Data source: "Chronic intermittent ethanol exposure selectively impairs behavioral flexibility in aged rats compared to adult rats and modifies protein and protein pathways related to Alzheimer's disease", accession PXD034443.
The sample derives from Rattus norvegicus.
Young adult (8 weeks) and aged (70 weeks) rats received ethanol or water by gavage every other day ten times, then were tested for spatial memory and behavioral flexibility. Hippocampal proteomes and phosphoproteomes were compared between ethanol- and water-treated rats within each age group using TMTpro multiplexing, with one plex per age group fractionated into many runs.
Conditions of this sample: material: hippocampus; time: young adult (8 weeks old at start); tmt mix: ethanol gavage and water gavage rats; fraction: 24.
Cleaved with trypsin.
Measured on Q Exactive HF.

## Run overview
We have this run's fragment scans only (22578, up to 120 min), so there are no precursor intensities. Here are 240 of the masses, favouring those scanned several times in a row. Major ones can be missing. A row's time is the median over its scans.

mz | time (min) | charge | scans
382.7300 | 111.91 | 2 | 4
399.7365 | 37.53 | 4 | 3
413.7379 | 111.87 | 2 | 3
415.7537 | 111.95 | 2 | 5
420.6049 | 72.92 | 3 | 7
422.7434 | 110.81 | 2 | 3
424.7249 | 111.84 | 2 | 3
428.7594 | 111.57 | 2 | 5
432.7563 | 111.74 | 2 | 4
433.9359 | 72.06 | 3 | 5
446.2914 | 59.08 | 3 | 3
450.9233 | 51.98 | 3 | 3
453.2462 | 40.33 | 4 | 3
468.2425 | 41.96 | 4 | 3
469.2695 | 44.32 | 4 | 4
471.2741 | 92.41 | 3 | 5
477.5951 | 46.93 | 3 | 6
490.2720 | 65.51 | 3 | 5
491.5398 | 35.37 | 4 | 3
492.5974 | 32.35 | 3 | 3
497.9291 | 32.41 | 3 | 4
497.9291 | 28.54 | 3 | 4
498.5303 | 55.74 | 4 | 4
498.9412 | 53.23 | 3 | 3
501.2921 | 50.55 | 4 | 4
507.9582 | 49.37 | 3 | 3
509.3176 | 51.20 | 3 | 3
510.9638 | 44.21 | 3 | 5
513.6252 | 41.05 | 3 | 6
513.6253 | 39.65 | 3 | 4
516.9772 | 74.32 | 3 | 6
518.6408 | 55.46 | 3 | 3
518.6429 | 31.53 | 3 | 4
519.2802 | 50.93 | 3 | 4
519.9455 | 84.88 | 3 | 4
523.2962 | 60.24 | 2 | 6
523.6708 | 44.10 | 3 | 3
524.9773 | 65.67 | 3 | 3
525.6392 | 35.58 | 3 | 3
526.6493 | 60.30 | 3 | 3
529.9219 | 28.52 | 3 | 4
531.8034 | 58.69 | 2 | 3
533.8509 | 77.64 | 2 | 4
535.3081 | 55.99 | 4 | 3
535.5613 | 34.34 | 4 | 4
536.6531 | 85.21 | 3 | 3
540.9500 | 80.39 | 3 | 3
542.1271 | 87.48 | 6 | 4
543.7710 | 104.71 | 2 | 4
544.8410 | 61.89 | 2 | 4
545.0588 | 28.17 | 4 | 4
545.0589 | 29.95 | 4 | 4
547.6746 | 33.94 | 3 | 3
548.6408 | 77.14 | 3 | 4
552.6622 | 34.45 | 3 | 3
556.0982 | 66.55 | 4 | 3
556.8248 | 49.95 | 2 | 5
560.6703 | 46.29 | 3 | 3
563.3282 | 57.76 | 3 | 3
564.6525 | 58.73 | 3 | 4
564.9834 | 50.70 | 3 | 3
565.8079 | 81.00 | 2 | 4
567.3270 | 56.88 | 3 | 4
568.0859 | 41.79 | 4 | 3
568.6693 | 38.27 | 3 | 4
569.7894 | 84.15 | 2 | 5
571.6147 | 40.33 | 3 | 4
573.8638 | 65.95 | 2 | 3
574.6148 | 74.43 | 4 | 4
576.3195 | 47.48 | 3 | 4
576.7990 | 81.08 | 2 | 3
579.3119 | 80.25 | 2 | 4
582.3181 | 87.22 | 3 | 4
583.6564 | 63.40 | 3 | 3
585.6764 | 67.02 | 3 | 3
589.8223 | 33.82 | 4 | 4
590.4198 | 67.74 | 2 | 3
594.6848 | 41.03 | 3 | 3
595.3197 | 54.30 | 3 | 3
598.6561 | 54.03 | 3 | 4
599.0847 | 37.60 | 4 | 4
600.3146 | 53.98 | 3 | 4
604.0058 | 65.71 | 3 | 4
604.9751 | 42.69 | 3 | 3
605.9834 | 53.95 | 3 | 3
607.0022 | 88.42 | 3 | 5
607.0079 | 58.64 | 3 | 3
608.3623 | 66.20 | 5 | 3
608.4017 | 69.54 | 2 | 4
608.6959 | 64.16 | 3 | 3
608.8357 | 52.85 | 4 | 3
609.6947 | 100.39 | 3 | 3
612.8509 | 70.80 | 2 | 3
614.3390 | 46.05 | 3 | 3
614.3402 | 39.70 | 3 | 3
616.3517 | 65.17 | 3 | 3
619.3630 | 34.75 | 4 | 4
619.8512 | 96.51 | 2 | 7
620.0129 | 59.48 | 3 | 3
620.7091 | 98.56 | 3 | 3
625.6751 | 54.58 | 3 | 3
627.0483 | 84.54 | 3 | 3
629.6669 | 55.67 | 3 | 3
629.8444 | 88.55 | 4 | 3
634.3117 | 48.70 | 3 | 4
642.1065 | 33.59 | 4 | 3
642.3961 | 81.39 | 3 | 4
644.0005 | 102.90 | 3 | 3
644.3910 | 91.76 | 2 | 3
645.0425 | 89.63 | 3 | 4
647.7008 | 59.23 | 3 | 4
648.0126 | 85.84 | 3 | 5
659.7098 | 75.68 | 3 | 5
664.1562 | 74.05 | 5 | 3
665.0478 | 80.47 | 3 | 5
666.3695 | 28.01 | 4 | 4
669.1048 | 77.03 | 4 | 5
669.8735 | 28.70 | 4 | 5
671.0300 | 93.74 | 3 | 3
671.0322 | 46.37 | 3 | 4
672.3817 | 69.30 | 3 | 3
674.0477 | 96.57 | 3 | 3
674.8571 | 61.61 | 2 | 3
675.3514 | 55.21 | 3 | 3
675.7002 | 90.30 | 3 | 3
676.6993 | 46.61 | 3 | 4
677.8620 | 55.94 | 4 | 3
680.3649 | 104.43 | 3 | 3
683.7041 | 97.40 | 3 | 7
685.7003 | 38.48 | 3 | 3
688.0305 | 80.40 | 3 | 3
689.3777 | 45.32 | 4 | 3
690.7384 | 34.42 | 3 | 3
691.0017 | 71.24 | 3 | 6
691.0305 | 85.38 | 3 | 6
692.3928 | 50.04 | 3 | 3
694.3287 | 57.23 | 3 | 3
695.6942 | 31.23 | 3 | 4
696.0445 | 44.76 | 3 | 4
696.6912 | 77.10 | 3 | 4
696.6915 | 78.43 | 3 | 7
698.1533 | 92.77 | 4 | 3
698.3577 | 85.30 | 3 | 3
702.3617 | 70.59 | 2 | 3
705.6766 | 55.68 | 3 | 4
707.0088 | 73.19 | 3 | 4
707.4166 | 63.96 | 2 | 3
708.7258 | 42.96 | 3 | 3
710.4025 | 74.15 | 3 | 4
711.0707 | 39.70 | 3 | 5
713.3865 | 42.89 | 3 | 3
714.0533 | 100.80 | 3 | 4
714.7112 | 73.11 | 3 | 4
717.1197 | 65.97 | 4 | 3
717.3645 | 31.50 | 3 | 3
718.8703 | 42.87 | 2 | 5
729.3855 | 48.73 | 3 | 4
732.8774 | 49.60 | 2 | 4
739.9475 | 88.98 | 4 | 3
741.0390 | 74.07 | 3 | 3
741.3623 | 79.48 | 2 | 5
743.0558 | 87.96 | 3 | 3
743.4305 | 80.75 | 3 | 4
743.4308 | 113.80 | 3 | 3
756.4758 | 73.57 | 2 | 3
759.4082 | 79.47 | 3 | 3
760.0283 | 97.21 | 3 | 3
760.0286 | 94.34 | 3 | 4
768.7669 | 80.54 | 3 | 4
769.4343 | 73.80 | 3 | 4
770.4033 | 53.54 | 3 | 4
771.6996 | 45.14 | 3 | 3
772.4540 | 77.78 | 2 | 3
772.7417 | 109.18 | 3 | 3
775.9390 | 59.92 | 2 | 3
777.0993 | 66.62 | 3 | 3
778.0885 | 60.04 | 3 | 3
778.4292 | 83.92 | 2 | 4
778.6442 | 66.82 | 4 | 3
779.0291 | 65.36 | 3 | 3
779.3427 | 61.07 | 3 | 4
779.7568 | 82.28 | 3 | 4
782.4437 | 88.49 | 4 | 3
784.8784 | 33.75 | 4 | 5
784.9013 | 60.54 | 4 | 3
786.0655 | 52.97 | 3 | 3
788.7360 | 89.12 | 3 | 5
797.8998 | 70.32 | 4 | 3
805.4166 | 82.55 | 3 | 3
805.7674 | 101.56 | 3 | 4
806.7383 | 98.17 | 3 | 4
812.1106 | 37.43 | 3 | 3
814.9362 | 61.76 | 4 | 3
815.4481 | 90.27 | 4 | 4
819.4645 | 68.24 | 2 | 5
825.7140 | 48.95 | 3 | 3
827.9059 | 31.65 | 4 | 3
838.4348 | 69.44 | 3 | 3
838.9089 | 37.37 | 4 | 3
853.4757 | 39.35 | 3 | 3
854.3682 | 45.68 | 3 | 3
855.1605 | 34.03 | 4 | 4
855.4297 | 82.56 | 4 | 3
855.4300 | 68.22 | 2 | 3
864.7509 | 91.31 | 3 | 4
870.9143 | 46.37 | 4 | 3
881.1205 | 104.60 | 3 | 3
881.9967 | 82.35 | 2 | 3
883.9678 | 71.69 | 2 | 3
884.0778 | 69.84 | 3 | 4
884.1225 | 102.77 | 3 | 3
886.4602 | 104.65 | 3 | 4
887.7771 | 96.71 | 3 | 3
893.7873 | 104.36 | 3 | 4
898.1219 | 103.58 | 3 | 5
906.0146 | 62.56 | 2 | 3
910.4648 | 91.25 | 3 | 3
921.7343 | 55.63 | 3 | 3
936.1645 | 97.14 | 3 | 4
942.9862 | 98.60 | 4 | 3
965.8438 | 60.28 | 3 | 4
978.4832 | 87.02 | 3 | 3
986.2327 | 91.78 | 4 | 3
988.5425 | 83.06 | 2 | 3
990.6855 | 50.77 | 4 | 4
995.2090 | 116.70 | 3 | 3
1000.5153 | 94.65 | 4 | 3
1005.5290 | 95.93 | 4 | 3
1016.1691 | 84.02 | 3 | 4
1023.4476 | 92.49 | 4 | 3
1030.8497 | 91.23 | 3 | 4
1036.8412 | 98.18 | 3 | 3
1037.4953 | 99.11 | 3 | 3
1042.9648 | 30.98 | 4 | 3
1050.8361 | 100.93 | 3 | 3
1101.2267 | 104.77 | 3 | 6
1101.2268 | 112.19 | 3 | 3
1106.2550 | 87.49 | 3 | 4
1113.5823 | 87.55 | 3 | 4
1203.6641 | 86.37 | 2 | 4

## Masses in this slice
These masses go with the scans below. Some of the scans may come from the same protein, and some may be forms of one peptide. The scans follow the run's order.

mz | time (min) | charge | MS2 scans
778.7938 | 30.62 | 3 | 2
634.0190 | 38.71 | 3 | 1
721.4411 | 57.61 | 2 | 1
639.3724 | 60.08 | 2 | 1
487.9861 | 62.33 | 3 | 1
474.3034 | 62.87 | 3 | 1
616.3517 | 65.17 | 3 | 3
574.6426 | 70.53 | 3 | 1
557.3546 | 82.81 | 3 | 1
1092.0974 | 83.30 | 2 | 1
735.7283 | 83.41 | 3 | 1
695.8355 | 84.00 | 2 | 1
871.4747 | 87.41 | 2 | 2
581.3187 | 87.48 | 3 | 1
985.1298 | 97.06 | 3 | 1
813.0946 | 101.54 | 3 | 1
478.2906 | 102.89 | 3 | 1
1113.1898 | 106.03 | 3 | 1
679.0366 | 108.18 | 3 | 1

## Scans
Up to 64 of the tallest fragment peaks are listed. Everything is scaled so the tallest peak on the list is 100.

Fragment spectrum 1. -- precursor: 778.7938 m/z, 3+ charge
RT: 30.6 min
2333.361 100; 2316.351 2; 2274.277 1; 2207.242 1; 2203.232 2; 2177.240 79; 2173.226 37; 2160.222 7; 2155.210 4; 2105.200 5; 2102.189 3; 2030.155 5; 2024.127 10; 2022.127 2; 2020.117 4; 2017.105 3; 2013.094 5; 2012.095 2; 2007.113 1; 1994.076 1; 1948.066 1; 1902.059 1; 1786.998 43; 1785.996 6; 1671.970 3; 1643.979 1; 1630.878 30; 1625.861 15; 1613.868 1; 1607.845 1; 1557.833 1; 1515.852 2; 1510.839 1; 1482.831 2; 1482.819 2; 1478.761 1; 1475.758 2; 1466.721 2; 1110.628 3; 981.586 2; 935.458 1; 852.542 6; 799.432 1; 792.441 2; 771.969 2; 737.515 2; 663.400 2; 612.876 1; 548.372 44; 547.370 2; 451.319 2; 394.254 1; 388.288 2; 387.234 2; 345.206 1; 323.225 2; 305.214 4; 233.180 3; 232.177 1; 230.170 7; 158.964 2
Fragment annotation: y1 451.319, y2 548.372, y3 663.400, y4 792.441, y5^2 612.876, y7 1482.831, y8^2 799.432, b1 737.515, b2 852.542, b3 981.586, b4 1110.628, b5^2 771.969, b6 1671.970, b7 1786.998, a6 1643.979, tag ion 305.214
Plausible peptides:
  [TMTpro]-K[TMTpro]DEEK[TMTpro]EDPK[TMTpro] | confident, 99%

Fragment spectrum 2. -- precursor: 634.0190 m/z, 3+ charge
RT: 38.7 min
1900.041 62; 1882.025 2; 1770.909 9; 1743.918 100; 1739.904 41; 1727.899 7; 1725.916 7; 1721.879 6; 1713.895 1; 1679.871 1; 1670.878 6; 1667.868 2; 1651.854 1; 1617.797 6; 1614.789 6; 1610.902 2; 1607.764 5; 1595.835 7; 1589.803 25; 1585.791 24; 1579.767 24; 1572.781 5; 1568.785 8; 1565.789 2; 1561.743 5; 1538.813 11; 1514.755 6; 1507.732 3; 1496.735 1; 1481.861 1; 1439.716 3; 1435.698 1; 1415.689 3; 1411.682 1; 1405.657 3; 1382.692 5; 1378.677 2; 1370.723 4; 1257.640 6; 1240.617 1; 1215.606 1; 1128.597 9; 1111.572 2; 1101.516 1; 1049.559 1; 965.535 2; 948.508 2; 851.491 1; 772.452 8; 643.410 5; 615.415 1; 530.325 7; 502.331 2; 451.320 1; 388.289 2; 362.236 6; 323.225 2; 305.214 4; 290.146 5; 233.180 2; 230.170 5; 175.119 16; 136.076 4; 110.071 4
Fragment annotation: y1 175.119, y2 290.146, y4 851.491, y5 965.535, y6 1128.597, y7 1257.640, y8 1370.723, y10 1538.813, b1 362.236, b3 530.325, b4 643.410, b5 772.452, b7 1049.559, b8 1481.861, b9 1610.902, b10 1725.916, y5-NH3 948.508, y6-NH3 1111.572, y7-NH3 1240.617, a3 502.331, a4 615.415, parent 1900.041, imm. Y 136.076, tag ion 305.214
Plausible peptides:
  [TMTpro]-GPALEYNK[TMTpro]EDR | confident, 99%

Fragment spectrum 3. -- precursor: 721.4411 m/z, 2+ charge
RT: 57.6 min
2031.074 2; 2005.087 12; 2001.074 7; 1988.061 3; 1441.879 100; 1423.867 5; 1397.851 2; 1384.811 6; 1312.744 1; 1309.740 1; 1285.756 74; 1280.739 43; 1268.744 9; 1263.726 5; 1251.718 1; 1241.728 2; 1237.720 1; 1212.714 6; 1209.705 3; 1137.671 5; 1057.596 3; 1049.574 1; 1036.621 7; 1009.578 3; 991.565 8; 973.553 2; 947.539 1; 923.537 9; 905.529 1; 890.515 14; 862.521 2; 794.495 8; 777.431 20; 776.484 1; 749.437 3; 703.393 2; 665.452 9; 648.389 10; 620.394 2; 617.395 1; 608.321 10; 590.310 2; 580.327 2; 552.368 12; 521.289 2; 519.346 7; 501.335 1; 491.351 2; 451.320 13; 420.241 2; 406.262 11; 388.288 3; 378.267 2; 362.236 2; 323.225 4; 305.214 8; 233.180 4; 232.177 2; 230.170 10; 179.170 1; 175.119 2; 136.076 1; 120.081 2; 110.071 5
Fragment annotation: y1 451.320, y2 552.368, y3 665.452, y4 794.495, y5 923.537, y6 1036.621, b1 406.262, b2 519.346, b3 648.389, b4 777.431, b5 890.515, b6 991.565, y4-H2O 776.484, y5-H2O 905.529, b2-H2O 501.335, b6-H2O 973.553, a1 378.267, a2 491.351, a3 620.394, a4 749.437, a5 862.521, parent 1441.879, tag ion 305.214
Plausible peptides:
  [TMTpro]-TIEELTK[TMTpro] | confident, 99%

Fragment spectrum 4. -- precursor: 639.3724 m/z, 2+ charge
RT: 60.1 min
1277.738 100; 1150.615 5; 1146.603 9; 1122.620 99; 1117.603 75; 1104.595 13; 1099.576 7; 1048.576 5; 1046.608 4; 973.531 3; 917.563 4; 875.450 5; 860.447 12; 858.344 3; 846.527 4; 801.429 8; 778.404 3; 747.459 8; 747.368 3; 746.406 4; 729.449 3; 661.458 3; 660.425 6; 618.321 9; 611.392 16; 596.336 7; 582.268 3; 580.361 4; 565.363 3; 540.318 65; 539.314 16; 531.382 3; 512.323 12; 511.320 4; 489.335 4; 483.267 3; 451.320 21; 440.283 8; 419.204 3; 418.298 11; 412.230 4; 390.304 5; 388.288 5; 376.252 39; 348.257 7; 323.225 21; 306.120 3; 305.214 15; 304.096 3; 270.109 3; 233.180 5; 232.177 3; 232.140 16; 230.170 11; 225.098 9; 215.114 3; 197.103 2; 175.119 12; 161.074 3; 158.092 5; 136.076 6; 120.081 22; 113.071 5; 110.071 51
Fragment annotation: y1 175.119, y2 232.140, y6 618.321, y7 747.368, y8 860.447, b1 418.298, b2 531.382, b3 660.425, b4 747.459, b5 846.527, b6 917.563, b7 1046.608, y1-NH3 158.092, y2-NH3 215.114, b4-H2O 729.449, a1 390.304, parent 1277.738, tag ion 305.214
Plausible peptides:
  [TMTpro]-ILESVAEGR | probable, 90%

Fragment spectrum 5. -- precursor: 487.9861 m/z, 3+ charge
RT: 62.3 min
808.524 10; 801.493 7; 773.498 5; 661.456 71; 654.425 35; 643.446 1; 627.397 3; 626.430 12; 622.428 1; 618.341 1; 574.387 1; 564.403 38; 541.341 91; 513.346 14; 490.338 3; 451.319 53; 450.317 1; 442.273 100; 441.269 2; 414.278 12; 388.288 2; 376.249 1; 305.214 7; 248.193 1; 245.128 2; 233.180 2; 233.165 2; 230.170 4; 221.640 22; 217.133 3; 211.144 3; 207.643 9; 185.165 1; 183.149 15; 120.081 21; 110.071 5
Fragment annotation: y1 451.319, y2 564.403, y3 661.456, y4 808.524, b1 442.273, b1^2 221.640, b2 541.341, b3 654.425, b4 801.493, y3-H2O 643.446, a1 414.278, a2 513.346, a3 626.430, a4 773.498, internal-PL-CO 183.149, internal-PL 211.144, internal-FP-CO 217.133, internal-FP 245.128, imm. H 110.071, imm. F 120.081, tag ion 305.214
Plausible peptides:
  [TMTpro]-HVLFPLK[TMTpro] | confident, 99%

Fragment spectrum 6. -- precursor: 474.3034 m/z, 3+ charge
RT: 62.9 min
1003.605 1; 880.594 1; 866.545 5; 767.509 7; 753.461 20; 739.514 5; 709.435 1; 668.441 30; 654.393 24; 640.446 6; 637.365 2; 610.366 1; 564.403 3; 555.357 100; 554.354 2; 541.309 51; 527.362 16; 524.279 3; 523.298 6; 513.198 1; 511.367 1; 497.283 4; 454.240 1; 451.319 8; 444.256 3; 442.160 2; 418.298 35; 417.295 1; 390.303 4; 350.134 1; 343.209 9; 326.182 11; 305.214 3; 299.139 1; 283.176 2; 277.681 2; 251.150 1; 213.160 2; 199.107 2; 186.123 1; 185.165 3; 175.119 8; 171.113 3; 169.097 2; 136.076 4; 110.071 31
Fragment annotation: y1 175.119, y3 343.209, y4 444.256, y5 541.309, y6 654.393, y7 753.461, y8 866.545, y9 1003.605, b1 418.298, b2 555.357, b3 668.441, b4 767.509, b5 880.594, y3-NH3 326.182, y5-H2O 523.298, y5-NH3 524.279, y6-NH3 637.365, a1 390.303, a2 527.362, a3 640.446, a4 739.514, internal-PA 169.097, internal-PT-CO 171.113, internal-LV-CO 185.165, internal-PT 199.107, internal-LV 213.160, internal-HL 251.150, imm. H 110.071, tag ion 305.214
Plausible peptides:
  [TMTpro]-LHLVLPTPAR | confident, 99%

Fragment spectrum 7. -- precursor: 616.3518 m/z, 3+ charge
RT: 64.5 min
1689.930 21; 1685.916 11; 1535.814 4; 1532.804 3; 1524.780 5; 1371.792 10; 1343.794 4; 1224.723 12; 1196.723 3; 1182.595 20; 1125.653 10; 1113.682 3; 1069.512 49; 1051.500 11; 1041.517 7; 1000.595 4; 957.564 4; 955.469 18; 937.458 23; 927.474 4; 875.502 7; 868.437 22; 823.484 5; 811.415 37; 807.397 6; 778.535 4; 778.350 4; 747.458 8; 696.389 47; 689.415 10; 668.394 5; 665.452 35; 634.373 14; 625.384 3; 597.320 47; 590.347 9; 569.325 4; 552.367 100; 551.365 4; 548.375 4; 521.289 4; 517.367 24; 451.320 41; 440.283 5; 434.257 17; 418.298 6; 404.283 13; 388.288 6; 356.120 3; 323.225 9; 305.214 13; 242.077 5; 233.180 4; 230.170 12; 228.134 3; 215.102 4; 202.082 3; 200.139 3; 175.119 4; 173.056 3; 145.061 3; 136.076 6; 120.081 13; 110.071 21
Fragment annotation: y1 451.320, y2 552.367, y3 665.452, y4 778.535, b1 434.257, b2 597.320, b3 696.389, b4 811.415, b5 868.437, b6 955.469, b7 1069.512, b8 1182.595, b6-H2O 937.458, b7-H2O 1051.500, a2 569.325, a3 668.394, a6 927.474, a7 1041.517, internal-GS 145.061, internal-N[Deamidated]G 173.056, internal-NL-CO 200.139, internal-SN 202.082, internal-VN[Deamidated] 215.102, internal-NL 228.134, imm. Y 136.076, tag ion 305.214
Plausible peptides:
  [TMTpro]-EYVN[Deamidated]GSNLITK[TMTpro] | confident, 99%

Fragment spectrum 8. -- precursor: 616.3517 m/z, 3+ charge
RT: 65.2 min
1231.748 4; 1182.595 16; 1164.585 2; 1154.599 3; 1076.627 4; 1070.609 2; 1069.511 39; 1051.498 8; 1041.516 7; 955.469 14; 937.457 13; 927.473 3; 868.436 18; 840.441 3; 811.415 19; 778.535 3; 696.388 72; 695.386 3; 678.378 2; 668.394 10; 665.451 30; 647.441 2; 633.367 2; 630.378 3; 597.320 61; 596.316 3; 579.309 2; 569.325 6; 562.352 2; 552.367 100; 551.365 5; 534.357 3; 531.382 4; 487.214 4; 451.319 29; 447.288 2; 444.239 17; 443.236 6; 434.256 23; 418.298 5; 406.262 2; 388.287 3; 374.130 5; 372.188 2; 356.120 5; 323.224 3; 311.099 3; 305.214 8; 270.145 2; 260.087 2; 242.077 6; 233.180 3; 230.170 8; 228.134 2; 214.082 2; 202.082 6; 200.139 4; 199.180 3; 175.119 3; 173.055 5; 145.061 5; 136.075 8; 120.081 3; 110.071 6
Same precursor as scan 7. Shared peaks include that scan's b5, b6, b7, b8, y1, y2, y3 and y4.
Fragment annotation: y1 451.319, y2 552.367, y3 665.451, y4 778.535, b1 434.256, b2 597.320, b3 696.388, b4 811.415, b5 868.436, b6 955.469, b7 1069.511, b8 1182.595, y2-H2O 534.357, y3-H2O 647.441, b2-H2O 579.309, b3-H2O 678.378, b6-H2O 937.457, b7-H2O 1051.498, b8-H2O 1164.585, a1 406.262, a2 569.325, a3 668.394, a5 840.441, a6 927.473, a7 1041.516, a8 1154.599, internal-GS 145.061, internal-N[Deamidated]G 173.055, internal-NL-CO 200.139, internal-SN 202.082, internal-NL 228.134, internal-N[Deamidated]GS-H2O 242.077, internal-N[Deamidated]GS 260.087, internal-GSNL 372.188, internal-N[Deamidated]GSN 374.130, imm. Y 136.075, tag ion 305.214
Plausible peptides:
  [TMTpro]-EYVN[Deamidated]GSNLITK[TMTpro] | confident, 99%

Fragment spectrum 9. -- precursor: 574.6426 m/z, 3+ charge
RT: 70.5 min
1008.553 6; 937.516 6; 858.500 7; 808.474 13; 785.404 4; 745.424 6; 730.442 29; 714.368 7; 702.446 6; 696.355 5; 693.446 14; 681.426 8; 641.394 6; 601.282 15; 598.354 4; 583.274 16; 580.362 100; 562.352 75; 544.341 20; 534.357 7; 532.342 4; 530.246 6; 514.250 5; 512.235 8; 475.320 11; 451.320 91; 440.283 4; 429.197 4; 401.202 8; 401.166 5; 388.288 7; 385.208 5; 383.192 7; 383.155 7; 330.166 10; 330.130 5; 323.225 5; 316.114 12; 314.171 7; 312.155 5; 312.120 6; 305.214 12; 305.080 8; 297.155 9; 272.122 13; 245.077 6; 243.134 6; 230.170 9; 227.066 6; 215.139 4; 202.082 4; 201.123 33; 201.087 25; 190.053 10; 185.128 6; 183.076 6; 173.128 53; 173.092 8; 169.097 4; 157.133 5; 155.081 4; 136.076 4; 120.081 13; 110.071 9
Fragment annotation: y1 451.320, y2 580.362, y3 693.446, y4 808.474, y5 937.516, y6 1008.553, b2 201.123, b3 330.166, b4 401.202, b5 530.246, b6 601.282, b7 714.368, b8 785.404, y2-H2O 562.352, b3-H2O 312.155, b4-H2O 383.192, b5-H2O 512.235, b6-H2O 583.274, b7-H2O 696.355, a2 173.128, internal-AL-CO 157.133, internal-EA-CO 173.092, internal-EA-H2O 183.076, internal-AL 185.128, internal-EA 201.087, internal-LE-CO 215.139, internal-ED-H2O 227.066, internal-LE 243.134, internal-ED 245.077, internal-AEA 272.122, internal-EAE-H2O 312.120, internal-LEA 314.171, internal-AED 316.114, internal-EAE 330.130, internal-AEAL 385.208, internal-EAEA 401.166, internal-LAED 429.197, tag ion 305.214
Plausible peptides:
  SLEAEALAEDIEK[TMTpro] | confident, 99%

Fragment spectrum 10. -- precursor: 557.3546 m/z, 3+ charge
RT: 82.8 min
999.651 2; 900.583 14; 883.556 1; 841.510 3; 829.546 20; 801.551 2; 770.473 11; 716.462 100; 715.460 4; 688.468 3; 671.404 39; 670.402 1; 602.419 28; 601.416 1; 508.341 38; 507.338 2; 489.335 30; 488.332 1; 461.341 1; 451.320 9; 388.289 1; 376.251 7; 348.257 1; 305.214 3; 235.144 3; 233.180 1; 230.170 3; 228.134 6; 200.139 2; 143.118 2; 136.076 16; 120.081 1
Fragment annotation: y1 451.320, y2 508.341, y3 671.404, y4 770.473, y5 841.510, b1 376.251, b2 489.335, b3 602.419, b4 716.462, b5 829.546, b6 900.583, b7 999.651, b6-NH3 883.556, a1 348.257, a2 461.341, a4 688.468, a5 801.551, internal-IN-CO 200.139, internal-IN 228.134, imm. Y 136.076, tag ion 305.214
Plausible peptides:
  [TMTpro]-AIINLAVYGK[TMTpro] | confident, 99%

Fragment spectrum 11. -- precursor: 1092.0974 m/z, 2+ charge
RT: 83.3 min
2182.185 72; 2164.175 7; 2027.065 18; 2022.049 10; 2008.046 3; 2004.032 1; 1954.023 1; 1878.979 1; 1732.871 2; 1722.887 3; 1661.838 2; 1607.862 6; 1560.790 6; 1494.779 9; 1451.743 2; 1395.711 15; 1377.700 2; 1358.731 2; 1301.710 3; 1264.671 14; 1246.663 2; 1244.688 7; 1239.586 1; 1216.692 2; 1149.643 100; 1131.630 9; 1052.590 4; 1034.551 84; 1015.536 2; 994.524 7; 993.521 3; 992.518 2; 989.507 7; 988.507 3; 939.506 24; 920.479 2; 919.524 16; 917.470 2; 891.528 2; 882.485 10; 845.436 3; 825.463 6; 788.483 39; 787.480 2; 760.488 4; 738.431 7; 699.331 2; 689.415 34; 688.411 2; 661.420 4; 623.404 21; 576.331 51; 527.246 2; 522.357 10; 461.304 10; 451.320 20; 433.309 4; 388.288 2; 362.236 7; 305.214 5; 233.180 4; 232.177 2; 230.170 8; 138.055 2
Fragment annotation: y1 451.320, y2 522.357, y3 623.404, y4 738.431, y5 825.463, y6 882.485, y7 939.506, y8 1052.590, y9 1149.643, y10 1264.671, y11 1395.711, y12 1494.779, y13 1607.862, y14 1722.887, b1 362.236, b2 461.304, b3 576.331, b4 689.415, b5 788.483, b6 919.524, b7 1034.551, b9 1244.688, b10 1301.710, b11 1358.731, b13 1560.790, b14 1661.838, b15 1732.871, y9-H2O 1131.630, y10-H2O 1246.663, y11-H2O 1377.700, a2 433.309, a4 661.420, a5 760.488, a6 891.528, a9 1216.692, internal-PLGGSD 527.246, tag ion 305.214
Plausible peptides:
  [TMTpro]-GVDIVMDPLGGSDTAK[TMTpro] | confident, 99%

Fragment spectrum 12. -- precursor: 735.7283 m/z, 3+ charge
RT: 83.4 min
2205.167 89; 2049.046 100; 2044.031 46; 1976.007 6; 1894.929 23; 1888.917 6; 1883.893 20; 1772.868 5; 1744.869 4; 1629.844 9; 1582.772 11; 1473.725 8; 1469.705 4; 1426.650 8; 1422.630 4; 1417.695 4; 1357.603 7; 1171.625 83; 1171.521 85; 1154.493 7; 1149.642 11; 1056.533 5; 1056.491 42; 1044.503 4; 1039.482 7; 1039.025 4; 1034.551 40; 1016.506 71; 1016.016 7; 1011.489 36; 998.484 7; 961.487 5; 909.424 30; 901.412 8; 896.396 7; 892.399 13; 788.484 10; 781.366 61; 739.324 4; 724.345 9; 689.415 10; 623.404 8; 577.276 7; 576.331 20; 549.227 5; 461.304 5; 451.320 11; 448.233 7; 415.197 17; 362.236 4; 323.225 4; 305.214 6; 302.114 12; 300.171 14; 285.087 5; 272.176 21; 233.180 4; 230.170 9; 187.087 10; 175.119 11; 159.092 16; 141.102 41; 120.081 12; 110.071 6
Compared with scan 11, the neutral mass is about 21.98 Da heavier. Recurring here: that scan's b1, b2, b3, b4, b5, b7, y1 and y3. Moved by the same mass: scan 11's b13 to 1582.772, y7 to 961.487, y9 to 1171.625, y11 to 1417.695, y13 to 1629.844.
Fragment annotation: y1 451.320, y3 623.404, y7 961.487, y9 1171.625, y11 1417.695, y13 1629.844, y14 1744.869, b1 362.236, b2 461.304, b3 576.331, b4 689.415, b5 788.484, b7 1034.551, b13 1582.772, parent 2205.167, tag ion 305.214
Plausible peptides:
  [TMTpro]-GVDIVMDPLGGSDTAK[TMTpro] and a sodium ion in place of a proton (+21.982 Da), position not fixed by the fragments | probable, 90%

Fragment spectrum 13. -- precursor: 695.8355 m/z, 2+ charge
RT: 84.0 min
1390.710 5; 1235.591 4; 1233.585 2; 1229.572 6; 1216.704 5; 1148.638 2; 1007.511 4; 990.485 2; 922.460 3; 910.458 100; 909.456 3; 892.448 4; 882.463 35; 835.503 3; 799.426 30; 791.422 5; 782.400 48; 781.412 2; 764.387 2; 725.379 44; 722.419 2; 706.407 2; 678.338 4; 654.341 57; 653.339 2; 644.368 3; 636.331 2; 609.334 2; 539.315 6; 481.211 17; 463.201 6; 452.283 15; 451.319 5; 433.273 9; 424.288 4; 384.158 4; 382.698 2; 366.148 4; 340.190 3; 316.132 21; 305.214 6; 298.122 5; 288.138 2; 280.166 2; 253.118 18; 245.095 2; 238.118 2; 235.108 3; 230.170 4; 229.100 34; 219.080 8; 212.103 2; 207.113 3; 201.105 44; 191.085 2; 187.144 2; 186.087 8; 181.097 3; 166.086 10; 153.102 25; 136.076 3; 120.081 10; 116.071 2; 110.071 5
Fragment annotation: y1 166.086, y2 253.118, y3 384.158, y4 481.211, b1 452.283, b2 539.315, b3 654.341, b4 725.379, b5 782.400, b6 910.458, b7 1007.511, y2-H2O 235.108, y3-H2O 366.148, y4-H2O 463.201, b3-H2O 636.331, b5-H2O 764.387, b6-H2O 892.448, b7-NH3 990.485, a1 424.288, a6 882.463, internal-GQ 186.087, internal-MS-CO 191.085, internal-PM-CO 201.105, internal-MS 219.080, internal-PM 229.100, internal-PMS-H2O 298.122, internal-PMS 316.132, imm. F 120.081, tag ion 305.214
Plausible peptides:
  [TMTpro]-FSDAGQPMSF | confident, 99%

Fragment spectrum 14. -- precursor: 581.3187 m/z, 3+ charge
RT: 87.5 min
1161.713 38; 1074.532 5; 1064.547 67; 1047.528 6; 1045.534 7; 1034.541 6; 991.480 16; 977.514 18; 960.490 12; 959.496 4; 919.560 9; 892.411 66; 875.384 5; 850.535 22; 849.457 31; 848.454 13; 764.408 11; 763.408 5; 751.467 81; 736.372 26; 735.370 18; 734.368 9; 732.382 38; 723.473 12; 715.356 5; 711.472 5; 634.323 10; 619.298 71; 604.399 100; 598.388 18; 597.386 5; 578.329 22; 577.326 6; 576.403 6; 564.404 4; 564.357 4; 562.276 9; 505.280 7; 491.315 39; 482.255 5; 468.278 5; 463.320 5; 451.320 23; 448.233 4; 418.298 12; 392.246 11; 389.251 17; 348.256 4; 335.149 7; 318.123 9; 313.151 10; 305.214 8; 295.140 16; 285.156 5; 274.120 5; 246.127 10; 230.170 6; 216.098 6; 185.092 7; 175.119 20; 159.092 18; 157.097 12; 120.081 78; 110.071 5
Fragment annotation: y1 175.119, y2 335.149, y3 448.233, y4 562.276, y5 619.298, y6 732.382, y7 892.411, y8 991.480, b1 392.246, b2 491.315, b3 604.399, b4 751.467, b5 850.535, y2-NH3 318.123, y6-NH3 715.356, y7-NH3 875.384, a2 463.320, a3 576.403, a4 723.473, internal-C[Carbamidomethyl]L-CO 246.127, internal-C[Carbamidomethyl]L 274.120, internal-LGN 285.156, imm. F 120.081, tag ion 305.214
Plausible peptides:
  [TMTpro]-SVLFVC[Carbamidomethyl]LGNIC[Carbamidomethyl]R | confident, 99%

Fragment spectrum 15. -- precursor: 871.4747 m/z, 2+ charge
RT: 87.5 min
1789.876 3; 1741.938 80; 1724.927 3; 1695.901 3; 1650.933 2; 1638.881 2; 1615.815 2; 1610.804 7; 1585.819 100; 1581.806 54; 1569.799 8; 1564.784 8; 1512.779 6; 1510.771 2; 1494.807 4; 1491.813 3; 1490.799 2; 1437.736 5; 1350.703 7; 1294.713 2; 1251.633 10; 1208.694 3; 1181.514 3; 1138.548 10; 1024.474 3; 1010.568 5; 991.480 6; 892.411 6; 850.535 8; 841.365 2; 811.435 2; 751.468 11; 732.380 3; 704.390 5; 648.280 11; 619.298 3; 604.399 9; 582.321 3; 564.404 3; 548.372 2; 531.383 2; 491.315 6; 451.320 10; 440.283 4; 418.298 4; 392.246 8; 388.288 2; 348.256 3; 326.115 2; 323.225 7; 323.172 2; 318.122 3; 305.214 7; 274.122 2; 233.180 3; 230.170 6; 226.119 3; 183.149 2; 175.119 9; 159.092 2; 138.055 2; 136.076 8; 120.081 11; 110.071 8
Same neutral mass as scan 14, at another charge and at about the same time. The peaks in common include that scan's b3, b4, b5, y1, y5, y6, y7 and y8.
Fragment annotation: y1 175.119, y5 619.298, y6 732.380, y7 892.411, y8 991.480, y9 1138.548, y10 1251.633, y11 1350.703, b1 392.246, b2 491.315, b3 604.399, b4 751.468, b5 850.535, b6 1010.568, b9 1294.713, y2-NH3 318.122, parent 1741.938, imm. F 120.081, tag ion 305.214
Plausible peptides:
  [TMTpro]-SVLFVC[Carbamidomethyl]LGNIC[Carbamidomethyl]R | confident, 99%

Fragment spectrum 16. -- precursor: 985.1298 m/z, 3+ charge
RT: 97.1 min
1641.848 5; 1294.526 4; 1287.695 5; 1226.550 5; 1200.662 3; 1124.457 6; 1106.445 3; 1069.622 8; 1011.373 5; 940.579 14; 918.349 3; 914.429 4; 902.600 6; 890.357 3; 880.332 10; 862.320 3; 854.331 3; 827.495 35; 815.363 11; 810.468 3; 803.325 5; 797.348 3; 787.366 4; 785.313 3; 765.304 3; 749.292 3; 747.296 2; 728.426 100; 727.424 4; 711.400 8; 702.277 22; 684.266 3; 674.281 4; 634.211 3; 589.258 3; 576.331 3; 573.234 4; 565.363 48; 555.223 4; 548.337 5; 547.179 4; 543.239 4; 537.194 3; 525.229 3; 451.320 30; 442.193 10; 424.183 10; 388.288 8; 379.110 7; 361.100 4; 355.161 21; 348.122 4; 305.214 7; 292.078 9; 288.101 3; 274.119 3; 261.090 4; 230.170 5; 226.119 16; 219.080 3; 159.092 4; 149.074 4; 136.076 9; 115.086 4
Fragment annotation: y1 451.320, y2 565.363, y3 728.426, y4 827.495, y5 940.579, y6 1069.622, y7 1200.662, y8 1287.695, y11 1641.848, b2 292.078, b3 379.110, b6 765.304, b7 880.332, b8 1011.373, b9 1124.457, y2-NH3 548.337, y3-NH3 711.400, y4-NH3 810.468, b3-H2O 361.100, b4-H2O 547.179, b5-H2O 634.211, b6-H2O 747.296, b7-H2O 862.320, b9-H2O 1106.445, b11-H2O 1294.526, internal-SM 219.080, internal-PQ 226.119, internal-ME 261.090, internal-SW 274.119, internal-ESM 348.122, internal-PQE 355.161, internal-PQES 442.193, internal-PQESM 573.234, internal-PQESME 702.277, imm. Y 136.076, imm. W 159.092, tag ion 305.214
Plausible peptides:
  MC[Carbamidomethyl]SWSLDMLSTPQESMELVYNK[TMTpro] | confident, 99%

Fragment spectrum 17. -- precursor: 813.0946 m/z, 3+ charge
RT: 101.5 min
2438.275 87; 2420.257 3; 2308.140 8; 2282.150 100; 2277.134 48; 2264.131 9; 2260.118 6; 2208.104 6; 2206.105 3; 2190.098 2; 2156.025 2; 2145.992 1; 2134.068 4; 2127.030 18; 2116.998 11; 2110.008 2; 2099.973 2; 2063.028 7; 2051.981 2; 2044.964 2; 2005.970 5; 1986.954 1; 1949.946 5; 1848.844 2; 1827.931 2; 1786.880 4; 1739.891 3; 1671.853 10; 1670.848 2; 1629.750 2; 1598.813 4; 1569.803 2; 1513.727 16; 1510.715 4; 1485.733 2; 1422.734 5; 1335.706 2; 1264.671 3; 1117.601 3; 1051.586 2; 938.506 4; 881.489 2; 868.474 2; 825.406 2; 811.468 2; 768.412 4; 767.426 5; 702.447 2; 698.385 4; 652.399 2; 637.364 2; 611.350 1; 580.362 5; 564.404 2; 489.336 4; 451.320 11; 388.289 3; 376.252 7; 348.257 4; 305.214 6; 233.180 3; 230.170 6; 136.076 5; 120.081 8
Fragment annotation: none made
Plausible peptides: unknown

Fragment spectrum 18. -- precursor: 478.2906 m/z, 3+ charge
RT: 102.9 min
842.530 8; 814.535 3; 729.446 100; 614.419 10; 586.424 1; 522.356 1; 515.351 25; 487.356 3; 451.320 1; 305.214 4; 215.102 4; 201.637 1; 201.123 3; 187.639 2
Fragment annotation: y1 451.320, y2 522.356, a2 201.123, tag ion 305.214
Plausible peptides:
  DLLDLLVEAK[TMTpro] | possible, 60%

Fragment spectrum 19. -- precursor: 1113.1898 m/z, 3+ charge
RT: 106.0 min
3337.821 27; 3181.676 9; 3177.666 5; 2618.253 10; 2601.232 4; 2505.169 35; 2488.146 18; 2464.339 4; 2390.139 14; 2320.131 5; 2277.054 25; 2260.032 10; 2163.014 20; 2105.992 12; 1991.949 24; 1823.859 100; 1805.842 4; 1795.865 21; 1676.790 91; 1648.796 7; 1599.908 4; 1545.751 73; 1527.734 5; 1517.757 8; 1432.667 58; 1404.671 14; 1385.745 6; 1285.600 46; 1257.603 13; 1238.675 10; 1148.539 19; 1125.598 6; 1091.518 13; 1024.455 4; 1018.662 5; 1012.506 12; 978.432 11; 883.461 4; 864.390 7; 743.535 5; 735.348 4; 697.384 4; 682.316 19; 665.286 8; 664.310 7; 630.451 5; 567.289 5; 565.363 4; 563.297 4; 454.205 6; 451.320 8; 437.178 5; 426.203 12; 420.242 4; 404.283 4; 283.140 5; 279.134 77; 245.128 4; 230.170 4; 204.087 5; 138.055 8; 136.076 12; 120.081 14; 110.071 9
Fragment annotation: y2 279.134, y3 426.203, b1 420.242, b3 664.310, b4 735.348, b5 864.390, b6 978.432, b7 1091.518, b8 1148.539, b9 1285.600, b10 1432.667, b11 1545.751, b12 1676.790, b13 1823.859, b15 1991.949, b16 2105.992, b17 2163.014, b18 2277.054, b19 2390.139, b20 2505.169, b21 2618.253, b11-H2O 1527.734, b13-H2O 1805.842, b18-NH3 2260.032, b20-NH3 2488.146, b21-NH3 2601.232, a9 1257.603, a10 1404.671, a11 1517.757, a12 1648.796, a13 1795.865, internal-FP 245.128, internal-PAN 283.140, internal-PANGN 454.205, internal-PANGNI 567.289, imm. H 110.071, imm. F 120.081, imm. Y 136.076
Plausible peptides:
  [TMTpro]-DEDAENLGHFIMFPANGNIDLMYFPY | confident, 99%

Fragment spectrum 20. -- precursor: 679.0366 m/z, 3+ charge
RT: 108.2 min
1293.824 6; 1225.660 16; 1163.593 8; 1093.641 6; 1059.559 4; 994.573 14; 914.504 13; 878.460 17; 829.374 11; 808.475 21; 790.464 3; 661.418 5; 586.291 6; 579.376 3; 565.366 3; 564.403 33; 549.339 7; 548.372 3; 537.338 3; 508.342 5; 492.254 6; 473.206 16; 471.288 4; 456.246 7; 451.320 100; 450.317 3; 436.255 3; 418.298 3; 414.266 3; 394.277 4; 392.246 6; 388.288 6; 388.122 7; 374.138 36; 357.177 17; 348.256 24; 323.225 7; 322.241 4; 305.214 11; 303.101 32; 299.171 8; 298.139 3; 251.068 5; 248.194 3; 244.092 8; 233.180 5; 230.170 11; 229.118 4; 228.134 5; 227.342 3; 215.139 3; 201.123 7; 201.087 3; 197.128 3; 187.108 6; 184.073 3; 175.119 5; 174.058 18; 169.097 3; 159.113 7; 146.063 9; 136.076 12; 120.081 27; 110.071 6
Fragment annotation: y1 451.320, y2 564.403, y4 808.475, y6 994.573, y7 1093.641, b1 174.058, b2 303.101, b3 374.138, b4 473.206, b5 586.291, b7 829.374, y3-H2O 661.418, y4-H2O 790.464, a1 146.063, internal-VS-CO 159.113, internal-VS-H2O 169.097, internal-VS 187.108, internal-EA 201.087, internal-VE-CO 201.123, internal-LN 228.134, internal-VE 229.118, internal-NE 244.092, internal-LNE 357.177, internal-VLNE 456.246, tag ion 305.214
Plausible peptides:
  [Acetyl]-MEAVLNELVSVEDLK[TMTpro] | confident, 99%

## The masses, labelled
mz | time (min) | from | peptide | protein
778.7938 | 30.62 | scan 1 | [TMTpro]-K[TMTpro]DEEK[TMTpro]EDPK[TMTpro] | Nap1l1
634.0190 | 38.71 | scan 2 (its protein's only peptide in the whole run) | [TMTpro]-GPALEYNK[TMTpro]EDR | Ildr2 (rests on one peptide)
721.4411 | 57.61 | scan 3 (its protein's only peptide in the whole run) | [TMTpro]-TIEELTK[TMTpro] | Optn (rests on one peptide)
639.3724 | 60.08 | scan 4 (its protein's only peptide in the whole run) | [TMTpro]-ILESVAEGR | Ddx41 (rests on one peptide)
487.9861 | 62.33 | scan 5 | [TMTpro]-HVLFPLK[TMTpro] | Yars1
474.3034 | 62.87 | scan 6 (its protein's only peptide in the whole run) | [TMTpro]-LHLVLPTPAR | Tmem278 (rests on one peptide)
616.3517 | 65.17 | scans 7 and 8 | [TMTpro]-EYVN[Deamidated]GSNLITK[TMTpro] | Srgap3
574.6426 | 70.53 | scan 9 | SLEAEALAEDIEK[TMTpro] | Srgap3
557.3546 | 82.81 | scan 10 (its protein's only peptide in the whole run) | [TMTpro]-AIINLAVYGK[TMTpro] | Cpq (rests on one peptide)
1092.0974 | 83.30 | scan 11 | [TMTpro]-GVDIVMDPLGGSDTAK[TMTpro] | Vat1
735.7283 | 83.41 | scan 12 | [TMTpro]-GVDIVMDPLGGSDTAK[TMTpro] with a sodium ion in place of a proton (+21.982 Da) (unlocalised) | Vat1
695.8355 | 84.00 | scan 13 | [TMTpro]-FSDAGQPMSF | Nap1l1
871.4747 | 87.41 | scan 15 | [TMTpro]-SVLFVC[Carbamidomethyl]LGNIC[Carbamidomethyl]R | Acp1
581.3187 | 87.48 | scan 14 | [TMTpro]-SVLFVC[Carbamidomethyl]LGNIC[Carbamidomethyl]R | Acp1
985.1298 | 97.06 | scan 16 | MC[Carbamidomethyl]SWSLDMLSTPQESMELVYNK[TMTpro] | Dync1i1
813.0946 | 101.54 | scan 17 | no label | -
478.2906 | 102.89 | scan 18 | DLLDLLVEAK[TMTpro] (uncertain) | Ddx3x, if the peptide is right
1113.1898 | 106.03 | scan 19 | [TMTpro]-DEDAENLGHFIMFPANGNIDLMYFPY | Atp1b2
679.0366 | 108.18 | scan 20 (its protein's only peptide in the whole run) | [Acetyl]-MEAVLNELVSVEDLK[TMTpro] | Fis1 (rests on one peptide)

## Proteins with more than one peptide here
- Scans 1 and 13: 2 peptides of Nucleosome assembly protein 1-like 1 (Nap1l1, Q9Z2G8). These scans cover residues 157-165 and 202-211 of its 390 residues.
- Scans 7, 8 and 9: 2 peptides of SLIT-ROBO Rho GTPase activating protein 3 (Srgap3, A0A8I6GHT9). These scans cover residues 445-455 and 959-971 of its 1104 residues.